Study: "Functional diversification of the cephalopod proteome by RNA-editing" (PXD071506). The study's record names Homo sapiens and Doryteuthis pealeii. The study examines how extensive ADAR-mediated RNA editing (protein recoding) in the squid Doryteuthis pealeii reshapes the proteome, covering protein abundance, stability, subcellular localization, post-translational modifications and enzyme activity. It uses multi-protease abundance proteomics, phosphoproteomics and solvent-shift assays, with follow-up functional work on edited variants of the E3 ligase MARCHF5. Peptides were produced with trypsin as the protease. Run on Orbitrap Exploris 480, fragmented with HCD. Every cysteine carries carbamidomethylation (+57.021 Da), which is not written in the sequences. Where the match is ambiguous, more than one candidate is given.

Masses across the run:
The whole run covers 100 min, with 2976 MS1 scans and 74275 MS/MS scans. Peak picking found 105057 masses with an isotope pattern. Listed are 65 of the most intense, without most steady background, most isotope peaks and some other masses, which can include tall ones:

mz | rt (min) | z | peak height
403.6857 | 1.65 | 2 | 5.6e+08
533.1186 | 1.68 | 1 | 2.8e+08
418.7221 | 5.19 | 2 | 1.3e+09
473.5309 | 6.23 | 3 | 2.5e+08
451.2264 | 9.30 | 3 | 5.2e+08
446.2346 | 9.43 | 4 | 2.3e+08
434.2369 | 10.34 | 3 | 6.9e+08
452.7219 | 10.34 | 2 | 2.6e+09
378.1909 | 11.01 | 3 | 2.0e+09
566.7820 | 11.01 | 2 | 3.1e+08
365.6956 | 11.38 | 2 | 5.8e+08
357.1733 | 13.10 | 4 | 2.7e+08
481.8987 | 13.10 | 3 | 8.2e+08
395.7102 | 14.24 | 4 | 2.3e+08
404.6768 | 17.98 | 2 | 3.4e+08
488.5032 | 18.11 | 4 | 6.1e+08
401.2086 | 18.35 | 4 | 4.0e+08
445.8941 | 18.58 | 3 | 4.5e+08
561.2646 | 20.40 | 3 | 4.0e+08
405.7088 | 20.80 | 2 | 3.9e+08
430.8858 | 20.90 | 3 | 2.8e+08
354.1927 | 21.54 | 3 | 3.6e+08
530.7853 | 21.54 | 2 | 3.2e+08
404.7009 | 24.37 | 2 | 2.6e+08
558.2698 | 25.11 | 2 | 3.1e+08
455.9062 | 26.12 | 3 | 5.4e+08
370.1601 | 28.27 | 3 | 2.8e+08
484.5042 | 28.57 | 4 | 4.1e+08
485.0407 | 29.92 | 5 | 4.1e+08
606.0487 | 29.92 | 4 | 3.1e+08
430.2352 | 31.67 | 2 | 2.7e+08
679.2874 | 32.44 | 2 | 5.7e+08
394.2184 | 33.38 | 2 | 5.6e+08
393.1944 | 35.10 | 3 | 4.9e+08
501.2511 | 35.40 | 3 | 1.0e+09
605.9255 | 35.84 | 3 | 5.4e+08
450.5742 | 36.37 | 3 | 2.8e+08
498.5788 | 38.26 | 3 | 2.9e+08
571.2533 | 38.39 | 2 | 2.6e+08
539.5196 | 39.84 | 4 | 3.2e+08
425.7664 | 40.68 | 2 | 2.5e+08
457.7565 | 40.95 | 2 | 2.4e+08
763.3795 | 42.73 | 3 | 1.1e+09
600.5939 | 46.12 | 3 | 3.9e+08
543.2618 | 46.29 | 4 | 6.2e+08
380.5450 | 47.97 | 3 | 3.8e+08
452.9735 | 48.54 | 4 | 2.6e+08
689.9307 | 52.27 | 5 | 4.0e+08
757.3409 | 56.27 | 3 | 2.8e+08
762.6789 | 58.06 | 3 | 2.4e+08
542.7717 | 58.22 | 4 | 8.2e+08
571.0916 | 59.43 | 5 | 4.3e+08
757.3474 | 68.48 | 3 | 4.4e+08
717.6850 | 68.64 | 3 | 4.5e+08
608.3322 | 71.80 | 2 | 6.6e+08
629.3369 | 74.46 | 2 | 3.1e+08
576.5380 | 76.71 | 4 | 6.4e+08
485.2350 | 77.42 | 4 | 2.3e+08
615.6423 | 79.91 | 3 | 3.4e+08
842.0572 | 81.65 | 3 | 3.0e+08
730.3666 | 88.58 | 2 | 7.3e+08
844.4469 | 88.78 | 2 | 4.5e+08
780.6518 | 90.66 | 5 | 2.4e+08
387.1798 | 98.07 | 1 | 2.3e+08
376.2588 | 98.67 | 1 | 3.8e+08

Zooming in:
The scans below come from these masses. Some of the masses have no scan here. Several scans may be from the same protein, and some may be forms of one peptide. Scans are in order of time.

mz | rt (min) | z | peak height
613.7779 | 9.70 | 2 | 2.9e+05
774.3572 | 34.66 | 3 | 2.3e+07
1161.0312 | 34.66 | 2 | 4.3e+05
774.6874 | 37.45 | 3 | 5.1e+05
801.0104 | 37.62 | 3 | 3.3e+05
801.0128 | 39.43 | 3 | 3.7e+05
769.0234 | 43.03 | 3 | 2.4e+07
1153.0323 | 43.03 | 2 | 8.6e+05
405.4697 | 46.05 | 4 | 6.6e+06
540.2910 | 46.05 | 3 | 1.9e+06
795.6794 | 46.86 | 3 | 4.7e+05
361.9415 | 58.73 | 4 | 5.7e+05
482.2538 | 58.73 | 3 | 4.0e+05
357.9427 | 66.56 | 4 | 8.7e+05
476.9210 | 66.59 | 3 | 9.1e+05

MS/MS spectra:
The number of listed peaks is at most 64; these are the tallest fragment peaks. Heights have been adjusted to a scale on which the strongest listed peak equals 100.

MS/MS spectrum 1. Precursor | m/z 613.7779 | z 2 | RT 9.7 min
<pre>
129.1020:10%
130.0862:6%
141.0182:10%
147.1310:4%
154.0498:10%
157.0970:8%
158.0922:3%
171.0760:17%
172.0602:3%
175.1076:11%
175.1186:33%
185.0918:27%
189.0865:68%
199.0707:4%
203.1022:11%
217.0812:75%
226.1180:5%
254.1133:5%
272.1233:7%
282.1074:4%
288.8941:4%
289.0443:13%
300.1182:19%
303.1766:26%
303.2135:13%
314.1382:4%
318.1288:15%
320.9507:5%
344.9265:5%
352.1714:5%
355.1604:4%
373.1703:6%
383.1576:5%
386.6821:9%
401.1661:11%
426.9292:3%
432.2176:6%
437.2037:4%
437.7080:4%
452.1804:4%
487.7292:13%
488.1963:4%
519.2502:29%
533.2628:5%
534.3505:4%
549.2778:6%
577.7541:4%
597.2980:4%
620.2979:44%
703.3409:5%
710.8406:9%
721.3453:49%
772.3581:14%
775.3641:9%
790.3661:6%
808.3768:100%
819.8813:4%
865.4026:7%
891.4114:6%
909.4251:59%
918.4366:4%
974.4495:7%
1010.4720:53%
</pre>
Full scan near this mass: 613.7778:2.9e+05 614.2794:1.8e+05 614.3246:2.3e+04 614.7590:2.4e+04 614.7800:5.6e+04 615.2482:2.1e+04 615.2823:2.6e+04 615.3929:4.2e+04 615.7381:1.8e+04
Suggested sequence: SETTSTTSEQR
How sure: very high
From: Clathrin assembly protein AP180 (AP180, Q9U6M6, Doryteuthis pealeii)
Interpreted peaks: 158.0922 y1-NH3; 175.1076 TT-CO internal; 175.1186 y1; 185.0918 TT-H2O internal; 189.0865 a2; 199.0707 b2-H2O; 203.1022 TT internal; 217.0812 b2; 300.1182 b3-H2O; 303.1766 y2; 318.1288 b3; 352.1714 y6-H2O^2; 401.1661 b4-H2O; 432.2176 y3; 488.1963 b5-H2O; 519.2502 y4; 620.2979 y5; 703.3409 y6-H2O; 721.3453 y6; 790.3661 y7-H2O; 808.3768 y7; 891.4114 y8-H2O; 909.4251 y8; 1010.4720 y9

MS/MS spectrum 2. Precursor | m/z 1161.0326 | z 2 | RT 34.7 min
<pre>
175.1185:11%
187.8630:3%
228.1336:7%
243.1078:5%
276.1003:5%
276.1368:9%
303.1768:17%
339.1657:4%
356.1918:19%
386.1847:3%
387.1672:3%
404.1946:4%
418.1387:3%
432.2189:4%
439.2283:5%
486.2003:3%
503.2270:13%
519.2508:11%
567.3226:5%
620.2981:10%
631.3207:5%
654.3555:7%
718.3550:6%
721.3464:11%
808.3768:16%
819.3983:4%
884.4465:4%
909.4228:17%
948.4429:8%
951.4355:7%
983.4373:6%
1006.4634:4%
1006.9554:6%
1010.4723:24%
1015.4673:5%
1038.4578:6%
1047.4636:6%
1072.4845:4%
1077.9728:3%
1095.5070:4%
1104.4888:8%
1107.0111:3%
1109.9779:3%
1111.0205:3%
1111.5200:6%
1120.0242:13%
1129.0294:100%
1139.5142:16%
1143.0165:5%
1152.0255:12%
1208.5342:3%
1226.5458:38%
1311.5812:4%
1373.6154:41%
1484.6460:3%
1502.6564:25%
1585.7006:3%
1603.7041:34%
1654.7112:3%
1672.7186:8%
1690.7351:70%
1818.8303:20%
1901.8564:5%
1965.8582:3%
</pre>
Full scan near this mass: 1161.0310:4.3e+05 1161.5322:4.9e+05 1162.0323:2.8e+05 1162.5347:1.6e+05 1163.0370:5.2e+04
Compared with scan 1, this peptide measures about 1094.51 Da heavier. The peaks in common include that scan's y2, y3, y4, y5, y6, y7, y8 and y9. Shifted by that mass: that scan's b2 to 1311.5812 (b11 here).
Suggested sequence: LNQM(ox)KSTEFSETTSTTSEQR
How sure: very high
From: Clathrin assembly protein AP180 (AP180, Q9U6M6, Doryteuthis pealeii)
Interpreted peaks: 175.1185 y1; 228.1336 b2; 243.1078 NQ internal; 276.1003 QM(ox) internal; 276.1368 M(ox)K internal; 303.1768 y2; 339.1657 b3-NH3; 356.1918 b3; 404.1946 QM(ox)K internal; 432.2189 y3; 439.2283 b4-CH4SO; 486.2003 b4-NH3; 503.2270 b4; 519.2508 y4; 567.3226 b5-CH4SO; 620.2981 y5; 631.3207 b5; 654.3555 b6-CH4SO; 718.3550 b6; 721.3464 y6; 808.3768 y7; 819.3983 b7; 884.4465 b8-CH4SO; 909.4228 y8; 948.4429 b8; 951.4355 y17-CH4SO^2; 983.4373 y17^2; 1010.4723 y9; 1015.4673 y18-CH4SO^2; 1038.4578 y18-H2O^2; 1047.4636 y18^2; 1072.4845 y19-CH4SO^2; 1095.5070 b9; 1104.4888 y19^2; 1129.0294 precursor-CH4SO^2; 1139.5142 y10; 1152.0255 precursor-H2O^2; 1208.5342 y11-H2O; 1226.5458 y11; 1311.5812 b11; 1373.6154 y12; 1484.6460 y13-H2O; 1502.6564 y13; 1585.7006 y14-H2O; 1603.7041 y14; 1672.7186 y15-H2O; 1690.7351 y15; 1818.8303 y16; 1901.8564 y17-CH4SO; 1965.8582 y17

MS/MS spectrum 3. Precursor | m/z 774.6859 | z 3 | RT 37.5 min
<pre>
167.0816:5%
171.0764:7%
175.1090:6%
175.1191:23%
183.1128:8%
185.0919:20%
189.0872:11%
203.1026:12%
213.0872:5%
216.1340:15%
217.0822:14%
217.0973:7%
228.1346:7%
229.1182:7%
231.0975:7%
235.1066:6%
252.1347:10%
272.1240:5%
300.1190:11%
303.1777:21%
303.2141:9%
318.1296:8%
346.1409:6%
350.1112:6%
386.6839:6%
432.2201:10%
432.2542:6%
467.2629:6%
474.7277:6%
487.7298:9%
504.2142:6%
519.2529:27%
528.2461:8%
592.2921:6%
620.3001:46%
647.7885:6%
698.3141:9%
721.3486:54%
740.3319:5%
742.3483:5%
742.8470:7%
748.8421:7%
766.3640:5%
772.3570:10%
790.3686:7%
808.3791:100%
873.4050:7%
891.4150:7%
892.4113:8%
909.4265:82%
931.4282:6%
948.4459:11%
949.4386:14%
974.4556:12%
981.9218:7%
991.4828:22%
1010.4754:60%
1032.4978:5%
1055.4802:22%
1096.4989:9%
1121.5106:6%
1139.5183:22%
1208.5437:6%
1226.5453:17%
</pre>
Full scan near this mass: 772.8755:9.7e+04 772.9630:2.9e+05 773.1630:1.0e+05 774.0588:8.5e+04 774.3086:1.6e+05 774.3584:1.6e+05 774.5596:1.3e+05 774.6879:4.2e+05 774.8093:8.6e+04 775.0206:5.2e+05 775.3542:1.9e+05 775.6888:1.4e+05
Against scan 2, this peptide measures about 0.99 Da heavier. The peaks in common include that scan's y4, y5, y6, y7, y8, y9, y10 and y11. Moved by the same mass: that scan's b2 to 229.1182, b4 to 504.2142, b8 to 949.4386, b9 to 1096.4989.
Suggested sequence: LN(deam)QM(ox)KSTEFSETTSTTSEQR
How sure: high
Other contenders: LNQ(deam)M(ox)KSTEFSETTSTTSEQR, very low
The peaks do not settle the modification site.
From: Clathrin assembly protein AP180 (AP180, Q9U6M6, Doryteuthis pealeii)
Interpreted peaks (top candidate): 171.0764 ST-H2O internal; 175.1090 TT-CO internal; 175.1191 y1; 185.0919 TT-H2O internal; 189.0872 ST internal; 203.1026 TT internal; 213.0872 TE-H2O internal; 216.1340 KS internal; 217.0822 SE internal; 217.0973 FS-H2O internal; 229.1182 b2; 231.0975 TE internal; 235.1066 FS internal; 300.1190 STE-H2O internal; 303.1777 y2; 318.1296 STE internal; 432.2201 y3; 504.2142 b4; 519.2529 y4; 620.3001 y5; 647.7885 b11-H2O^2; 698.3141 b12-H2O^2; 721.3486 y6; 790.3686 y7-H2O; 808.3791 y7; 891.4150 y8-H2O; 909.4265 y8; 931.4282 b8-H2O; 949.4386 b8; 1010.4754 y9; 1032.4978 b9-CH4SO; 1096.4989 b9; 1121.5106 y10-H2O; 1139.5183 y10; 1208.5437 y11-H2O; 1226.5453 y11

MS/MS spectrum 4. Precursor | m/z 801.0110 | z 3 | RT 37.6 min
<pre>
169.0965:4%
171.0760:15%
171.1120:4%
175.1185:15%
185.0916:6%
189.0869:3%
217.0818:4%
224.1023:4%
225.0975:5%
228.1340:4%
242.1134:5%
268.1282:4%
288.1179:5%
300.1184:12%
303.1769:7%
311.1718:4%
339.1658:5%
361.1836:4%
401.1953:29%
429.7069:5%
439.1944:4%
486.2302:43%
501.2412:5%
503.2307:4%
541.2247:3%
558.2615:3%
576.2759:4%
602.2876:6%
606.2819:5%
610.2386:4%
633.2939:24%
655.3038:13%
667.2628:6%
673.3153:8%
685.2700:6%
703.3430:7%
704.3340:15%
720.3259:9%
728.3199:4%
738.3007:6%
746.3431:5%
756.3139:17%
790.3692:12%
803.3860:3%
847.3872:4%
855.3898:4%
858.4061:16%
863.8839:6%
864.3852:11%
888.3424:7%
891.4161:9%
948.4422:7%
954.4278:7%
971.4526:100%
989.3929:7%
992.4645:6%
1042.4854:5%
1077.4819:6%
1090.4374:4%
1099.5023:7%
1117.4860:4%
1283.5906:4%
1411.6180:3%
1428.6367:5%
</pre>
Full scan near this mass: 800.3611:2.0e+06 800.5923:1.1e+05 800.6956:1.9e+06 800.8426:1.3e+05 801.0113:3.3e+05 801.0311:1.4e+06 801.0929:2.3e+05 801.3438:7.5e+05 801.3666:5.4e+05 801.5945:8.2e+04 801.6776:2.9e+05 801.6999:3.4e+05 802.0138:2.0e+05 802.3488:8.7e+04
Against scan 2, this peptide measures about 79.96 Da heavier. Recurring here: that scan's b2, b4, b8, y1 and y2. Moved by the same mass: scan 2's y7 to 888.3424, y8 to 989.3929, y9 to 1090.4374.
Suggested sequence: LNQM(ox)KSTEFSETTSTTS(ph)EQR
How sure: high
Other contenders: LNQM(ox)KSTEFSETTSTT(ph)SEQR, very low
The peaks do not settle the modification site.
From: Clathrin assembly protein AP180 (AP180, Q9U6M6, Doryteuthis pealeii)
Interpreted peaks (top candidate): 175.1185 y1; 228.1340 b2; 303.1769 y2; 339.1658 b3-NH3; 401.1953 b7-H2O^2; 501.2412 y4-H3PO4; 503.2307 b4; 602.2876 y5-H3PO4; 610.2386 y10^2; 790.3692 y7-H3PO4; 888.3424 y7; 891.4161 y8-H3PO4; 948.4422 b8; 989.3929 y8; 992.4645 y9-H3PO4; 1090.4374 y9

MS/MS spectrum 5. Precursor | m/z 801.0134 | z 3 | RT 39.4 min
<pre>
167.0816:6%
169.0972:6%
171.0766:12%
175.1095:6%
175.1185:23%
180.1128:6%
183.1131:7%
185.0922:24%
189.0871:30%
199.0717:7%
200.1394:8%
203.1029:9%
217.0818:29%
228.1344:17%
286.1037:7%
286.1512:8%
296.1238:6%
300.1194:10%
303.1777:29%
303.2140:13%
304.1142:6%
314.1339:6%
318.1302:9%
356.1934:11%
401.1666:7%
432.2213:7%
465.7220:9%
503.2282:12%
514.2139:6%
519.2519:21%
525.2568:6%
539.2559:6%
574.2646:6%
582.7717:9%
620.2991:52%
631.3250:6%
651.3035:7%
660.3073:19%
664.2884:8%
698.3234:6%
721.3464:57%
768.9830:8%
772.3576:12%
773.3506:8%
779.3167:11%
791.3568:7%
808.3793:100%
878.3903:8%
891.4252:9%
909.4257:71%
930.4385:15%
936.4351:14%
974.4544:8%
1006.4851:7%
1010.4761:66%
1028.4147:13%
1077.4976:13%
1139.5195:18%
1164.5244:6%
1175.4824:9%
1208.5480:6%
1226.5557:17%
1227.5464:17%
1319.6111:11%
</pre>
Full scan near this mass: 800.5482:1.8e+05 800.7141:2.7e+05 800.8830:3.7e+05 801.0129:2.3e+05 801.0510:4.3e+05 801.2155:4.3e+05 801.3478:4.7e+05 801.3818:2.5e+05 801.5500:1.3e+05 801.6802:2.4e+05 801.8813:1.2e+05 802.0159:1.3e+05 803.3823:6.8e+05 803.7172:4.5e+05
The same precursor as scan 4, but 2 min later. A modification may sit on another residue here, which would move the fragments between the two sites. The peaks in common include scan 4's b2, b4, y1 and y2.
Suggested sequence: LNQM(ox)KS(ph)TEFSETTSTTSEQR
How sure: moderate
Other contenders: LNQM(ox)KST(ph)EFSETTSTTSEQR, very low
The peaks do not settle the modification site.
From: Clathrin assembly protein AP180 (AP180, Q9U6M6, Doryteuthis pealeii)
Interpreted peaks (top candidate): 171.0766 TS-H2O internal; 175.1095 TT-CO internal; 175.1185 y1; 185.0922 TT-H2O internal; 189.0871 TS internal; 199.0717 SE-H2O internal; 200.1394 a2; 203.1029 TT internal; 217.0818 SE internal; 228.1344 b2; 286.1512 y2-NH3; 300.1194 SET-H2O internal; 303.1777 y2; 318.1302 SET internal; 356.1934 b3; 432.2213 y3; 465.7220 b8-H3PO4^2; 503.2282 b4; 519.2519 y4; 539.2559 b9-H3PO4^2; 582.7717 b10-H3PO4^2; 620.2991 y5; 631.3250 b5; 721.3464 y6; 791.3568 y7-NH3; 808.3793 y7; 891.4252 y8-H2O; 909.4257 y8; 930.4385 b8-H3PO4; 1010.4761 y9; 1028.4147 b8; 1077.4976 b9-H3PO4; 1139.5195 y10; 1175.4824 b9; 1208.5480 y11-H2O; 1226.5557 y11

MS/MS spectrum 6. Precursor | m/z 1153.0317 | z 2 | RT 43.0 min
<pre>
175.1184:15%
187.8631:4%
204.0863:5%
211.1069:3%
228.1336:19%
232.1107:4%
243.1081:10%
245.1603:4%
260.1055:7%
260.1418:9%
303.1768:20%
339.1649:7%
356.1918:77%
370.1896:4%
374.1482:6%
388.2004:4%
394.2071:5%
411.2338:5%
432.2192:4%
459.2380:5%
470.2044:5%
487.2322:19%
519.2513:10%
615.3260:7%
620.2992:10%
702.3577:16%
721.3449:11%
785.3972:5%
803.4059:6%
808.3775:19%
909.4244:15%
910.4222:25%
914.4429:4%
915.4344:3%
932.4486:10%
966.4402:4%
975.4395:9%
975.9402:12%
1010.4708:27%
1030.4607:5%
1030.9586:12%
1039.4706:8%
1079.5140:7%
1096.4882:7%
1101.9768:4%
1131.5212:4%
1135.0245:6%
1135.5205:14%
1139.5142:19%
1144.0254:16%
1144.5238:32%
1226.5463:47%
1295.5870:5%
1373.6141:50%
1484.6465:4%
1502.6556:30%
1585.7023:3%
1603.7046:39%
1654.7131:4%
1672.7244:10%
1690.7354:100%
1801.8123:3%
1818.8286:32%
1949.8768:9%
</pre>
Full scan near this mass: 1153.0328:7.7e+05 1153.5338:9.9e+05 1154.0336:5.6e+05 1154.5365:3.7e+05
Compared with scan 2, the neutral mass is about 16.00 Da lighter. The peaks in common include scan 2's y9, y10, y11, y12, y13, y14, y15 and y16. Moved by the same mass: that scan's b4 to 487.2322, b5 to 615.3260, b6 to 702.3577, b7 to 803.4059, b8 to 932.4486.
Suggested sequence: LNQMKSTEFSETTSTTSEQR
How sure: very high
From: Clathrin assembly protein AP180 (AP180, Q9U6M6, Doryteuthis pealeii)
Interpreted peaks: 175.1184 y1; 211.1069 b2-NH3; 228.1336 b2; 232.1107 QM-CO internal; 243.1081 NQ internal; 260.1055 QM internal; 260.1418 MK internal; 303.1768 y2; 339.1649 b3-NH3; 356.1918 b3; 374.1482 NQM internal; 388.2004 QMK internal; 432.2192 y3; 459.2380 a4; 470.2044 b4-NH3; 487.2322 b4; 519.2513 y4; 615.3260 b5; 620.2992 y5; 702.3577 b6; 721.3449 y6; 785.3972 b7-H2O; 803.4059 b7; 808.3775 y7; 909.4244 y8; 914.4429 b8-H2O; 932.4486 b8; 966.4402 y17-H2O^2; 975.4395 y17^2; 975.9402 y17^2 iso1; 1010.4708 y9; 1030.4607 y18-H2O^2; 1030.9586 y18-NH3^2; 1039.4706 y18^2; 1079.5140 b9; 1096.4882 y19^2; 1139.5142 y10; 1144.0254 precursor-H2O^2; 1144.5238 precursor-NH3^2; 1226.5463 y11; 1295.5870 b11; 1373.6141 y12; 1484.6465 y13-H2O; 1502.6556 y13; 1585.7023 y14-H2O; 1603.7046 y14; 1672.7244 y15-H2O; 1690.7354 y15; 1801.8123 y16-NH3; 1818.8286 y16; 1949.8768 y17

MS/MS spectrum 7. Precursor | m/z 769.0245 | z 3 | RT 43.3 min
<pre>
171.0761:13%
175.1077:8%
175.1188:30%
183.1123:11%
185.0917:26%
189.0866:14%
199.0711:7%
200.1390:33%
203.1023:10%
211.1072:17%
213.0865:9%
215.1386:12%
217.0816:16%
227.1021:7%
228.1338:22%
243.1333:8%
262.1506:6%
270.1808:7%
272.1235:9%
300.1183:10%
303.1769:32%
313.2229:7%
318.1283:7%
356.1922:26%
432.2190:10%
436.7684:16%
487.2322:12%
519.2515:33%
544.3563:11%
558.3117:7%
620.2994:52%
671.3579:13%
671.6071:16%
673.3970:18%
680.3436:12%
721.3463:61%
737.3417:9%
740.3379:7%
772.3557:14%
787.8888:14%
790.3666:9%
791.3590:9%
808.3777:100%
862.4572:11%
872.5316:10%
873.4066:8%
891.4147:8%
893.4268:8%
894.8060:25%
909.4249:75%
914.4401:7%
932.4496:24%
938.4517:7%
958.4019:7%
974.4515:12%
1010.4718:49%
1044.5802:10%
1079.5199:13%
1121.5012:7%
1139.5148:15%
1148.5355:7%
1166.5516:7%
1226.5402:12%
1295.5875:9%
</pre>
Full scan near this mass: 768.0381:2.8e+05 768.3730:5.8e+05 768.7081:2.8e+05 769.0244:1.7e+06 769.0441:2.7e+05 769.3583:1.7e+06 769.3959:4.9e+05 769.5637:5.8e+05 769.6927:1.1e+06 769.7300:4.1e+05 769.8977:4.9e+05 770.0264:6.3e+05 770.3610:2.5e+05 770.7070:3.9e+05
Same neutral mass as scan 6, in a different charge state and at about the same time. Shared peaks include that scan's y4, y5, y6, y7, y8, y9, y10 and y11.
Suggested sequence: LNQMKSTEFSETTSTTSEQR
How sure: very high
From: Clathrin assembly protein AP180 (AP180, Q9U6M6, Doryteuthis pealeii)
Interpreted peaks: 171.0761 ST-H2O internal; 175.1077 TT-CO internal; 175.1188 y1; 185.0917 TT-H2O internal; 189.0866 ST internal; 199.0711 SE-H2O internal; 200.1390 a2; 203.1023 TT internal; 211.1072 b2-NH3; 217.0816 SE internal; 228.1338 b2; 300.1183 STE-H2O internal; 303.1769 y2; 318.1283 STE internal; 356.1922 b3; 432.2190 y3; 487.2322 b4; 519.2515 y4; 620.2994 y5; 721.3463 y6; 740.3379 b13-H2O^2; 790.3666 y7-H2O; 791.3590 y7-NH3; 808.3777 y7; 891.4147 y8-H2O; 909.4249 y8; 914.4401 b8-H2O; 932.4496 b8; 1010.4718 y9; 1079.5199 b9; 1121.5012 y10-H2O; 1139.5148 y10; 1148.5355 b10-H2O; 1166.5516 b10; 1226.5402 y11; 1295.5875 b11

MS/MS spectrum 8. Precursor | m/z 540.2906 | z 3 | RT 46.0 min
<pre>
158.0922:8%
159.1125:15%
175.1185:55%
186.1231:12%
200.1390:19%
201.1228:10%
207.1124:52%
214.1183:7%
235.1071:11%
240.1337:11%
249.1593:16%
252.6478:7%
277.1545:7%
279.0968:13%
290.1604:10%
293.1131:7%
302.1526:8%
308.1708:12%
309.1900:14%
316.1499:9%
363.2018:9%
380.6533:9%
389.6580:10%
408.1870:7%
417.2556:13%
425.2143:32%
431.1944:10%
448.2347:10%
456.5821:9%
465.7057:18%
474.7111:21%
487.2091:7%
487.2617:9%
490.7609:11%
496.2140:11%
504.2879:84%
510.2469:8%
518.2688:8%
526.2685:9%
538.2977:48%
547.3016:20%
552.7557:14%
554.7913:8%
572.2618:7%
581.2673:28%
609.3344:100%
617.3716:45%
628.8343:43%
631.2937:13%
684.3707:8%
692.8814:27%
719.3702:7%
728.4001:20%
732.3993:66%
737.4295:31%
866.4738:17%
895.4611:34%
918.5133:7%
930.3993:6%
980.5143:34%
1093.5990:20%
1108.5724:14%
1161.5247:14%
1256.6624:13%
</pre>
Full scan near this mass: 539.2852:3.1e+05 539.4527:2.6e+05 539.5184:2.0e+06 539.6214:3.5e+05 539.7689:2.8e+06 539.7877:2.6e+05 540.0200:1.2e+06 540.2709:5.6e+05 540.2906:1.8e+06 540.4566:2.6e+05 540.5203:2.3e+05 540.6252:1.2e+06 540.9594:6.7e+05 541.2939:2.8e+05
Suggested sequence: YAKYLNEKAISYR
How sure: very high
From: Clathrin assembly protein AP180 (AP180, Q9U6M6, Doryteuthis pealeii)
Interpreted peaks: 158.0922 y1-NH3; 175.1185 y1; 200.1390 AK internal; 201.1228 IS internal; 207.1124 a2; 235.1071 b2; 249.1593 YL-CO internal; 277.1545 YL internal; 363.2018 b3; 408.1870 y3-NH3; 425.2143 y3; 490.7609 y8^2; 526.2685 b4; 538.2977 y4; 547.3016 y9^2; 609.3344 y5; 628.8343 y10^2; 684.3707 y11-NH3^2; 692.8814 y11^2; 728.4001 y12^2; 737.4295 y6; 866.4738 y7; 980.5143 y8; 1093.5990 y9; 1256.6624 y10

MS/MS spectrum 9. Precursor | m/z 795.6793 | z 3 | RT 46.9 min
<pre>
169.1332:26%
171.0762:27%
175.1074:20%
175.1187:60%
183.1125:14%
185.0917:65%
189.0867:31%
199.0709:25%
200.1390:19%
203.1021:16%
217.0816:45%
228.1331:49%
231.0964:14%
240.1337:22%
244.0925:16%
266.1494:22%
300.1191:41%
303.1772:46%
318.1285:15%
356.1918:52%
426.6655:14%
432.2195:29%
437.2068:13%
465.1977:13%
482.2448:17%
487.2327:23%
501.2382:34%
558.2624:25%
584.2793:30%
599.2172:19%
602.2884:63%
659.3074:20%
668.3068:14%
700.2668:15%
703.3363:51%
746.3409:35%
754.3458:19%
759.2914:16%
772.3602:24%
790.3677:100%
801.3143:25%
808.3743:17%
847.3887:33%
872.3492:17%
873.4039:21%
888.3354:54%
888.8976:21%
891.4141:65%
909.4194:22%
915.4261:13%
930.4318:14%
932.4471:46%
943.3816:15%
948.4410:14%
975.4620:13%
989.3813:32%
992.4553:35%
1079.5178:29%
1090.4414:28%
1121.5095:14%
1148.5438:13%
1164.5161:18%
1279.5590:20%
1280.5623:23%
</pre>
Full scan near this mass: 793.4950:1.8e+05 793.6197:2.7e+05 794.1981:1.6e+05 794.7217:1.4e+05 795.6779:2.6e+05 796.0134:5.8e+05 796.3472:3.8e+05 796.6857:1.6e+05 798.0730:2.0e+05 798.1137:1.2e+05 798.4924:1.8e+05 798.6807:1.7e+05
Compared with scan 4, the neutral mass is about 16.00 Da lighter. Shared peaks include that scan's b2, y1, y2, y7, y8 and y9. Shifted by that mass: that scan's b4 to 487.2327, b8 to 932.4471.
Suggested sequence: LNQMKSTEFSETTSTTS(ph)EQR
How sure: very high
From: Clathrin assembly protein AP180 (AP180, Q9U6M6, Doryteuthis pealeii)
Interpreted peaks: 171.0762 ST-H2O internal; 175.1074 TT-CO internal; 175.1187 y1; 185.0917 TT-H2O internal; 189.0867 ST internal; 199.0709 SE-H2O internal; 200.1390 a2; 203.1021 TT internal; 217.0816 SE internal; 228.1331 b2; 231.0964 TE internal; 300.1191 STE-H2O internal; 303.1772 y2; 318.1285 STE internal; 356.1918 b3; 432.2195 y3; 465.1977 STEF internal; 487.2327 b4; 501.2382 y4-H3PO4; 599.2172 y4; 602.2884 y5-H3PO4; 700.2668 y5; 703.3363 y6-H3PO4; 790.3677 y7-H3PO4; 801.3143 y6; 888.3354 y7; 891.4141 y8-H3PO4; 915.4261 b8-NH3; 932.4471 b8; 989.3813 y8; 992.4553 y9-H3PO4; 1079.5178 b9; 1090.4414 y9; 1121.5095 y10-H3PO4; 1148.5438 b10-H2O

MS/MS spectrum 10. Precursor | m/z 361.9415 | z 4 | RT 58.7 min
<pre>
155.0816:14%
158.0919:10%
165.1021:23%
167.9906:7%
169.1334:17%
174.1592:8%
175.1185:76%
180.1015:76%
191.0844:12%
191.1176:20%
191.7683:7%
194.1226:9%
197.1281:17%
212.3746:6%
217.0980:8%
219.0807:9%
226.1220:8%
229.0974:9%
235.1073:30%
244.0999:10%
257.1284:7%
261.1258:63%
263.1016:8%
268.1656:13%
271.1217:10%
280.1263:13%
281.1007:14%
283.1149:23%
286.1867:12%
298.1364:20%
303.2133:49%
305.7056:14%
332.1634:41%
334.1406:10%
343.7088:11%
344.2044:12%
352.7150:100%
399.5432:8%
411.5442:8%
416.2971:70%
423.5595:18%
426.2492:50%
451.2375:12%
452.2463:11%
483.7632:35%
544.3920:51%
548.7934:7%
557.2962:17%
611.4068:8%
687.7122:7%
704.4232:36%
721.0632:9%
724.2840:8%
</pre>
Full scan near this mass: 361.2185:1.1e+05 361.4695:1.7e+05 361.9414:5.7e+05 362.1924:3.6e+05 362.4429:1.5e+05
Suggested sequence: LM(ox)AFDFCKIKR
How sure: very high
From: Clathrin assembly protein AP180 (AP180, Q9U6M6, Doryteuthis pealeii)
Interpreted peaks: 158.0919 y1-NH3; 175.1185 y1; 191.0844 M(ox)A-CO internal; 197.1281 b2-CH4SO; 219.0807 M(ox)A internal; 235.1073 FD-CO internal; 261.1258 b2; 263.1016 FD internal; 268.1656 b3-CH4SO; 286.1867 y2-NH3; 303.2133 y2; 332.1634 b3; 334.1406 AFD internal; 344.2044 y5-NH3^2; 352.7150 y5^2; 416.2971 y3; 426.2492 y6^2; 483.7632 y7^2; 544.3920 y4; 557.2962 y8^2; 704.4232 y5

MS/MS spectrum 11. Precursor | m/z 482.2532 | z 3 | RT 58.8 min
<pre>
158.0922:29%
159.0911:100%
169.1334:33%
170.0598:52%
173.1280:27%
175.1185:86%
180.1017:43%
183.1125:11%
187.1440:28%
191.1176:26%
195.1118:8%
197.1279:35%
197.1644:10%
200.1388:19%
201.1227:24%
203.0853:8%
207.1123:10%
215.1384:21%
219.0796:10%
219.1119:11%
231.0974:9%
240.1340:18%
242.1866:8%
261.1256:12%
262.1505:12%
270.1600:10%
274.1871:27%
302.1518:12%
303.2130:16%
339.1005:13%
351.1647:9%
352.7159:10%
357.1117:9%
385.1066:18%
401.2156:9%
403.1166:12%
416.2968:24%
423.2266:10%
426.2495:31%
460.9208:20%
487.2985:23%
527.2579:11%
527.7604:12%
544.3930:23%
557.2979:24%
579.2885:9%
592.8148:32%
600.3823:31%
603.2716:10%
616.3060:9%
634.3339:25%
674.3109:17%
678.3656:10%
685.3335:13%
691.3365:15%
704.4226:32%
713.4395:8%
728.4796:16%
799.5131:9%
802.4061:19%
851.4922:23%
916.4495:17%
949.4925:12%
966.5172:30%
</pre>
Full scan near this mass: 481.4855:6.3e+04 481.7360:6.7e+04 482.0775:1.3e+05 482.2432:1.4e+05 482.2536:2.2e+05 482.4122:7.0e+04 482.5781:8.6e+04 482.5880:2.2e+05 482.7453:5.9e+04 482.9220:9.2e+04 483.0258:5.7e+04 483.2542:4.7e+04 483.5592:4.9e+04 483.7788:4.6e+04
The same neutral mass as scan 10, at another charge and at about the same time. Recurring here: scan 10's y1, y2, y3, y4, y5, y5^2, y6^2 and y8^2.
Suggested sequence: LM(ox)AFDFCKIKR
How sure: very high
From: Clathrin assembly protein AP180 (AP180, Q9U6M6, Doryteuthis pealeii)
Interpreted peaks: 158.0922 y1-NH3; 175.1185 y1; 197.1279 b2-CH4SO; 200.1388 y3-NH3^2; 261.1256 b2; 303.2130 y2; 352.7159 y5^2; 416.2968 y3; 426.2495 y6^2; 460.9208 precursor-CH4SO^3; 544.3930 y4; 557.2979 y8^2; 592.8148 y9^2; 704.4226 y5; 851.4922 y6; 949.4925 y7-NH3; 966.5172 y7

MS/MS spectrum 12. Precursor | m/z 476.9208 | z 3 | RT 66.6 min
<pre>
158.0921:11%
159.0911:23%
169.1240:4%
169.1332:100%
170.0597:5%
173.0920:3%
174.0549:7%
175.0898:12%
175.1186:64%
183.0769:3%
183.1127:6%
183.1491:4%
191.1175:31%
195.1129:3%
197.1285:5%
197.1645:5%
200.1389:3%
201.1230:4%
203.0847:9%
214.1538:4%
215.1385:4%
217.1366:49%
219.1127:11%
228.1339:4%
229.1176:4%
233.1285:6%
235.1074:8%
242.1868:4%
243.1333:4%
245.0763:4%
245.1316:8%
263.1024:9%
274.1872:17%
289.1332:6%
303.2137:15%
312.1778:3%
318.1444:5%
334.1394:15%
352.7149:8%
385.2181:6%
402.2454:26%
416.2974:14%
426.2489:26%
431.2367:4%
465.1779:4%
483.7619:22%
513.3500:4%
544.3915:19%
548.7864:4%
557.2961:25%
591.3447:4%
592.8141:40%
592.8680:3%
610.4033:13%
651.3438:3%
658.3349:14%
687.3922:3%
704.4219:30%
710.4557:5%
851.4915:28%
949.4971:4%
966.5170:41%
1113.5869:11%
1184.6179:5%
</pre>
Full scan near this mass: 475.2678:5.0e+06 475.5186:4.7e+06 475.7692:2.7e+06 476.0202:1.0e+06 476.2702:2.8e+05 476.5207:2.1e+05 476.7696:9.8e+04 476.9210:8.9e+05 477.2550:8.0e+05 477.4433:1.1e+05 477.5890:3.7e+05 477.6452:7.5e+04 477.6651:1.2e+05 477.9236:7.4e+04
Relative to scan 10, this peptide measures about 16.00 Da lighter. The peaks in common include that scan's y2, y3, y4, y5, y5^2, y6^2, y7^2 and y8^2. Shifted by that mass: scan 10's b2 to 245.1316.
Suggested sequence: LMAFDFCKIKR
How sure: very high
From: Clathrin assembly protein AP180 (AP180, Q9U6M6, Doryteuthis pealeii)
Interpreted peaks: 158.0921 y1-NH3; 175.0898 MA-CO internal; 175.1186 y1; 191.1175 AF-CO internal; 200.1389 y3-NH3^2; 203.0847 MA internal; 217.1366 a2; 219.1127 AF internal; 235.1074 FD-CO internal; 242.1868 KI internal; 245.1316 b2; 263.1024 FD internal; 289.1332 CK internal; 303.2137 y2; 334.1394 AFD internal; 352.7149 y5^2; 416.2974 y3; 426.2489 y6^2; 465.1779 MAFD internal; 483.7619 y7^2; 544.3915 y4; 548.7864 y8-NH3^2; 557.2961 y8^2; 592.8141 y9^2; 658.3349 y10^2; 687.3922 y5-NH3; 704.4219 y5; 851.4915 y6; 949.4971 y7-NH3; 966.5170 y7; 1113.5869 y8; 1184.6179 y9

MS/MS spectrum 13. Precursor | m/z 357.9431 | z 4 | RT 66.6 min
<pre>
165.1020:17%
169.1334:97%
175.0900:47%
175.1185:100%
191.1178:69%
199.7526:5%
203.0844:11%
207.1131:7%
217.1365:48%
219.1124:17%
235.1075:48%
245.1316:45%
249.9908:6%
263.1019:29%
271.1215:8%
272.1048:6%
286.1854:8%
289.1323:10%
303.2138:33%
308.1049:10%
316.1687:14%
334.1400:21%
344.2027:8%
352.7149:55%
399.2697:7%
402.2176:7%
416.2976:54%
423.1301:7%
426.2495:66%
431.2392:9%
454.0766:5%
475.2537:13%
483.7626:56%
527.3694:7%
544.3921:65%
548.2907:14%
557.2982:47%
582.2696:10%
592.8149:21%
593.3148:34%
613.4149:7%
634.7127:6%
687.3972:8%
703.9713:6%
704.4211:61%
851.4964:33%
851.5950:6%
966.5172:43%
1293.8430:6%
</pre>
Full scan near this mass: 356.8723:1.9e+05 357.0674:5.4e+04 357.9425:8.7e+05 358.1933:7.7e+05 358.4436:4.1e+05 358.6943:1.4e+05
Same neutral mass as scan 12, in a different charge state and at about the same time. Shared peaks include that scan's y5, y5^2, y6, y6^2, y7, y7^2, y8^2 and y9^2.
Suggested sequence: LMAFDFCKIKR
How sure: very high
From: Clathrin assembly protein AP180 (AP180, Q9U6M6, Doryteuthis pealeii)
Interpreted peaks: 175.0900 MA-CO internal; 175.1185 y1; 191.1178 AF-CO internal; 203.0844 MA internal; 217.1365 a2; 219.1124 AF internal; 235.1075 FD-CO internal; 245.1316 b2; 263.1019 FD internal; 286.1854 y2-NH3; 289.1323 CK internal; 303.2138 y2; 308.1049 FC internal; 316.1687 b3; 334.1400 AFD internal; 344.2027 y5-NH3^2; 352.7149 y5^2; 399.2697 y3-NH3; 402.2176 CKI internal; 416.2976 y3; 423.1301 DFC internal; 426.2495 y6^2; 475.2537 y7-NH3^2; 483.7626 y7^2; 527.3694 y4-NH3; 544.3921 y4; 548.2907 y8-H2O^2; 557.2982 y8^2; 592.8149 y9^2; 687.3972 y5-NH3; 704.4211 y5; 851.4964 y6; 966.5172 y7

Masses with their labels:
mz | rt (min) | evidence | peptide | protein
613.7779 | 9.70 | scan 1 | SETTSTTSEQR | AP180
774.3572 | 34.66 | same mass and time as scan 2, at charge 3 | LNQM(ox)KSTEFSETTSTTSEQR | AP180
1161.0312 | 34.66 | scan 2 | LNQM(ox)KSTEFSETTSTTSEQR | AP180
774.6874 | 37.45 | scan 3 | LN(deam)QM(ox)KSTEFSETTSTTSEQR (site uncertain) | AP180
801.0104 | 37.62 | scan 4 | LNQM(ox)KSTEFSETTSTTS(ph)EQR (site uncertain) | AP180
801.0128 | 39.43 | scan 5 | LNQM(ox)KS(ph)TEFSETTSTTSEQR (site uncertain) | AP180
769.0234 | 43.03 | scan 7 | LNQMKSTEFSETTSTTSEQR | AP180
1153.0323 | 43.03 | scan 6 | LNQMKSTEFSETTSTTSEQR | AP180
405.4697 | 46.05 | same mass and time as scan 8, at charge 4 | YAKYLNEKAISYR | AP180
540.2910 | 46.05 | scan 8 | YAKYLNEKAISYR | AP180
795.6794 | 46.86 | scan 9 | LNQMKSTEFSETTSTTS(ph)EQR | AP180
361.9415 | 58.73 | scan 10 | LM(ox)AFDFCKIKR | AP180
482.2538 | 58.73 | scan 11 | LM(ox)AFDFCKIKR | AP180
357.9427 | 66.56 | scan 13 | LMAFDFCKIKR | AP180
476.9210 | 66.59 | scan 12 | LMAFDFCKIKR | AP180

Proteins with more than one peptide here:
- Scans 1, 2, 3, 4, 5, 6, 7, 8, 9, 10, 11, 12 and 13: 4 peptides of Clathrin assembly protein AP180 (AP180, Q9U6M6, Doryteuthis pealeii). These scans cover residues 147-170 and 354-373 of its 751 residues.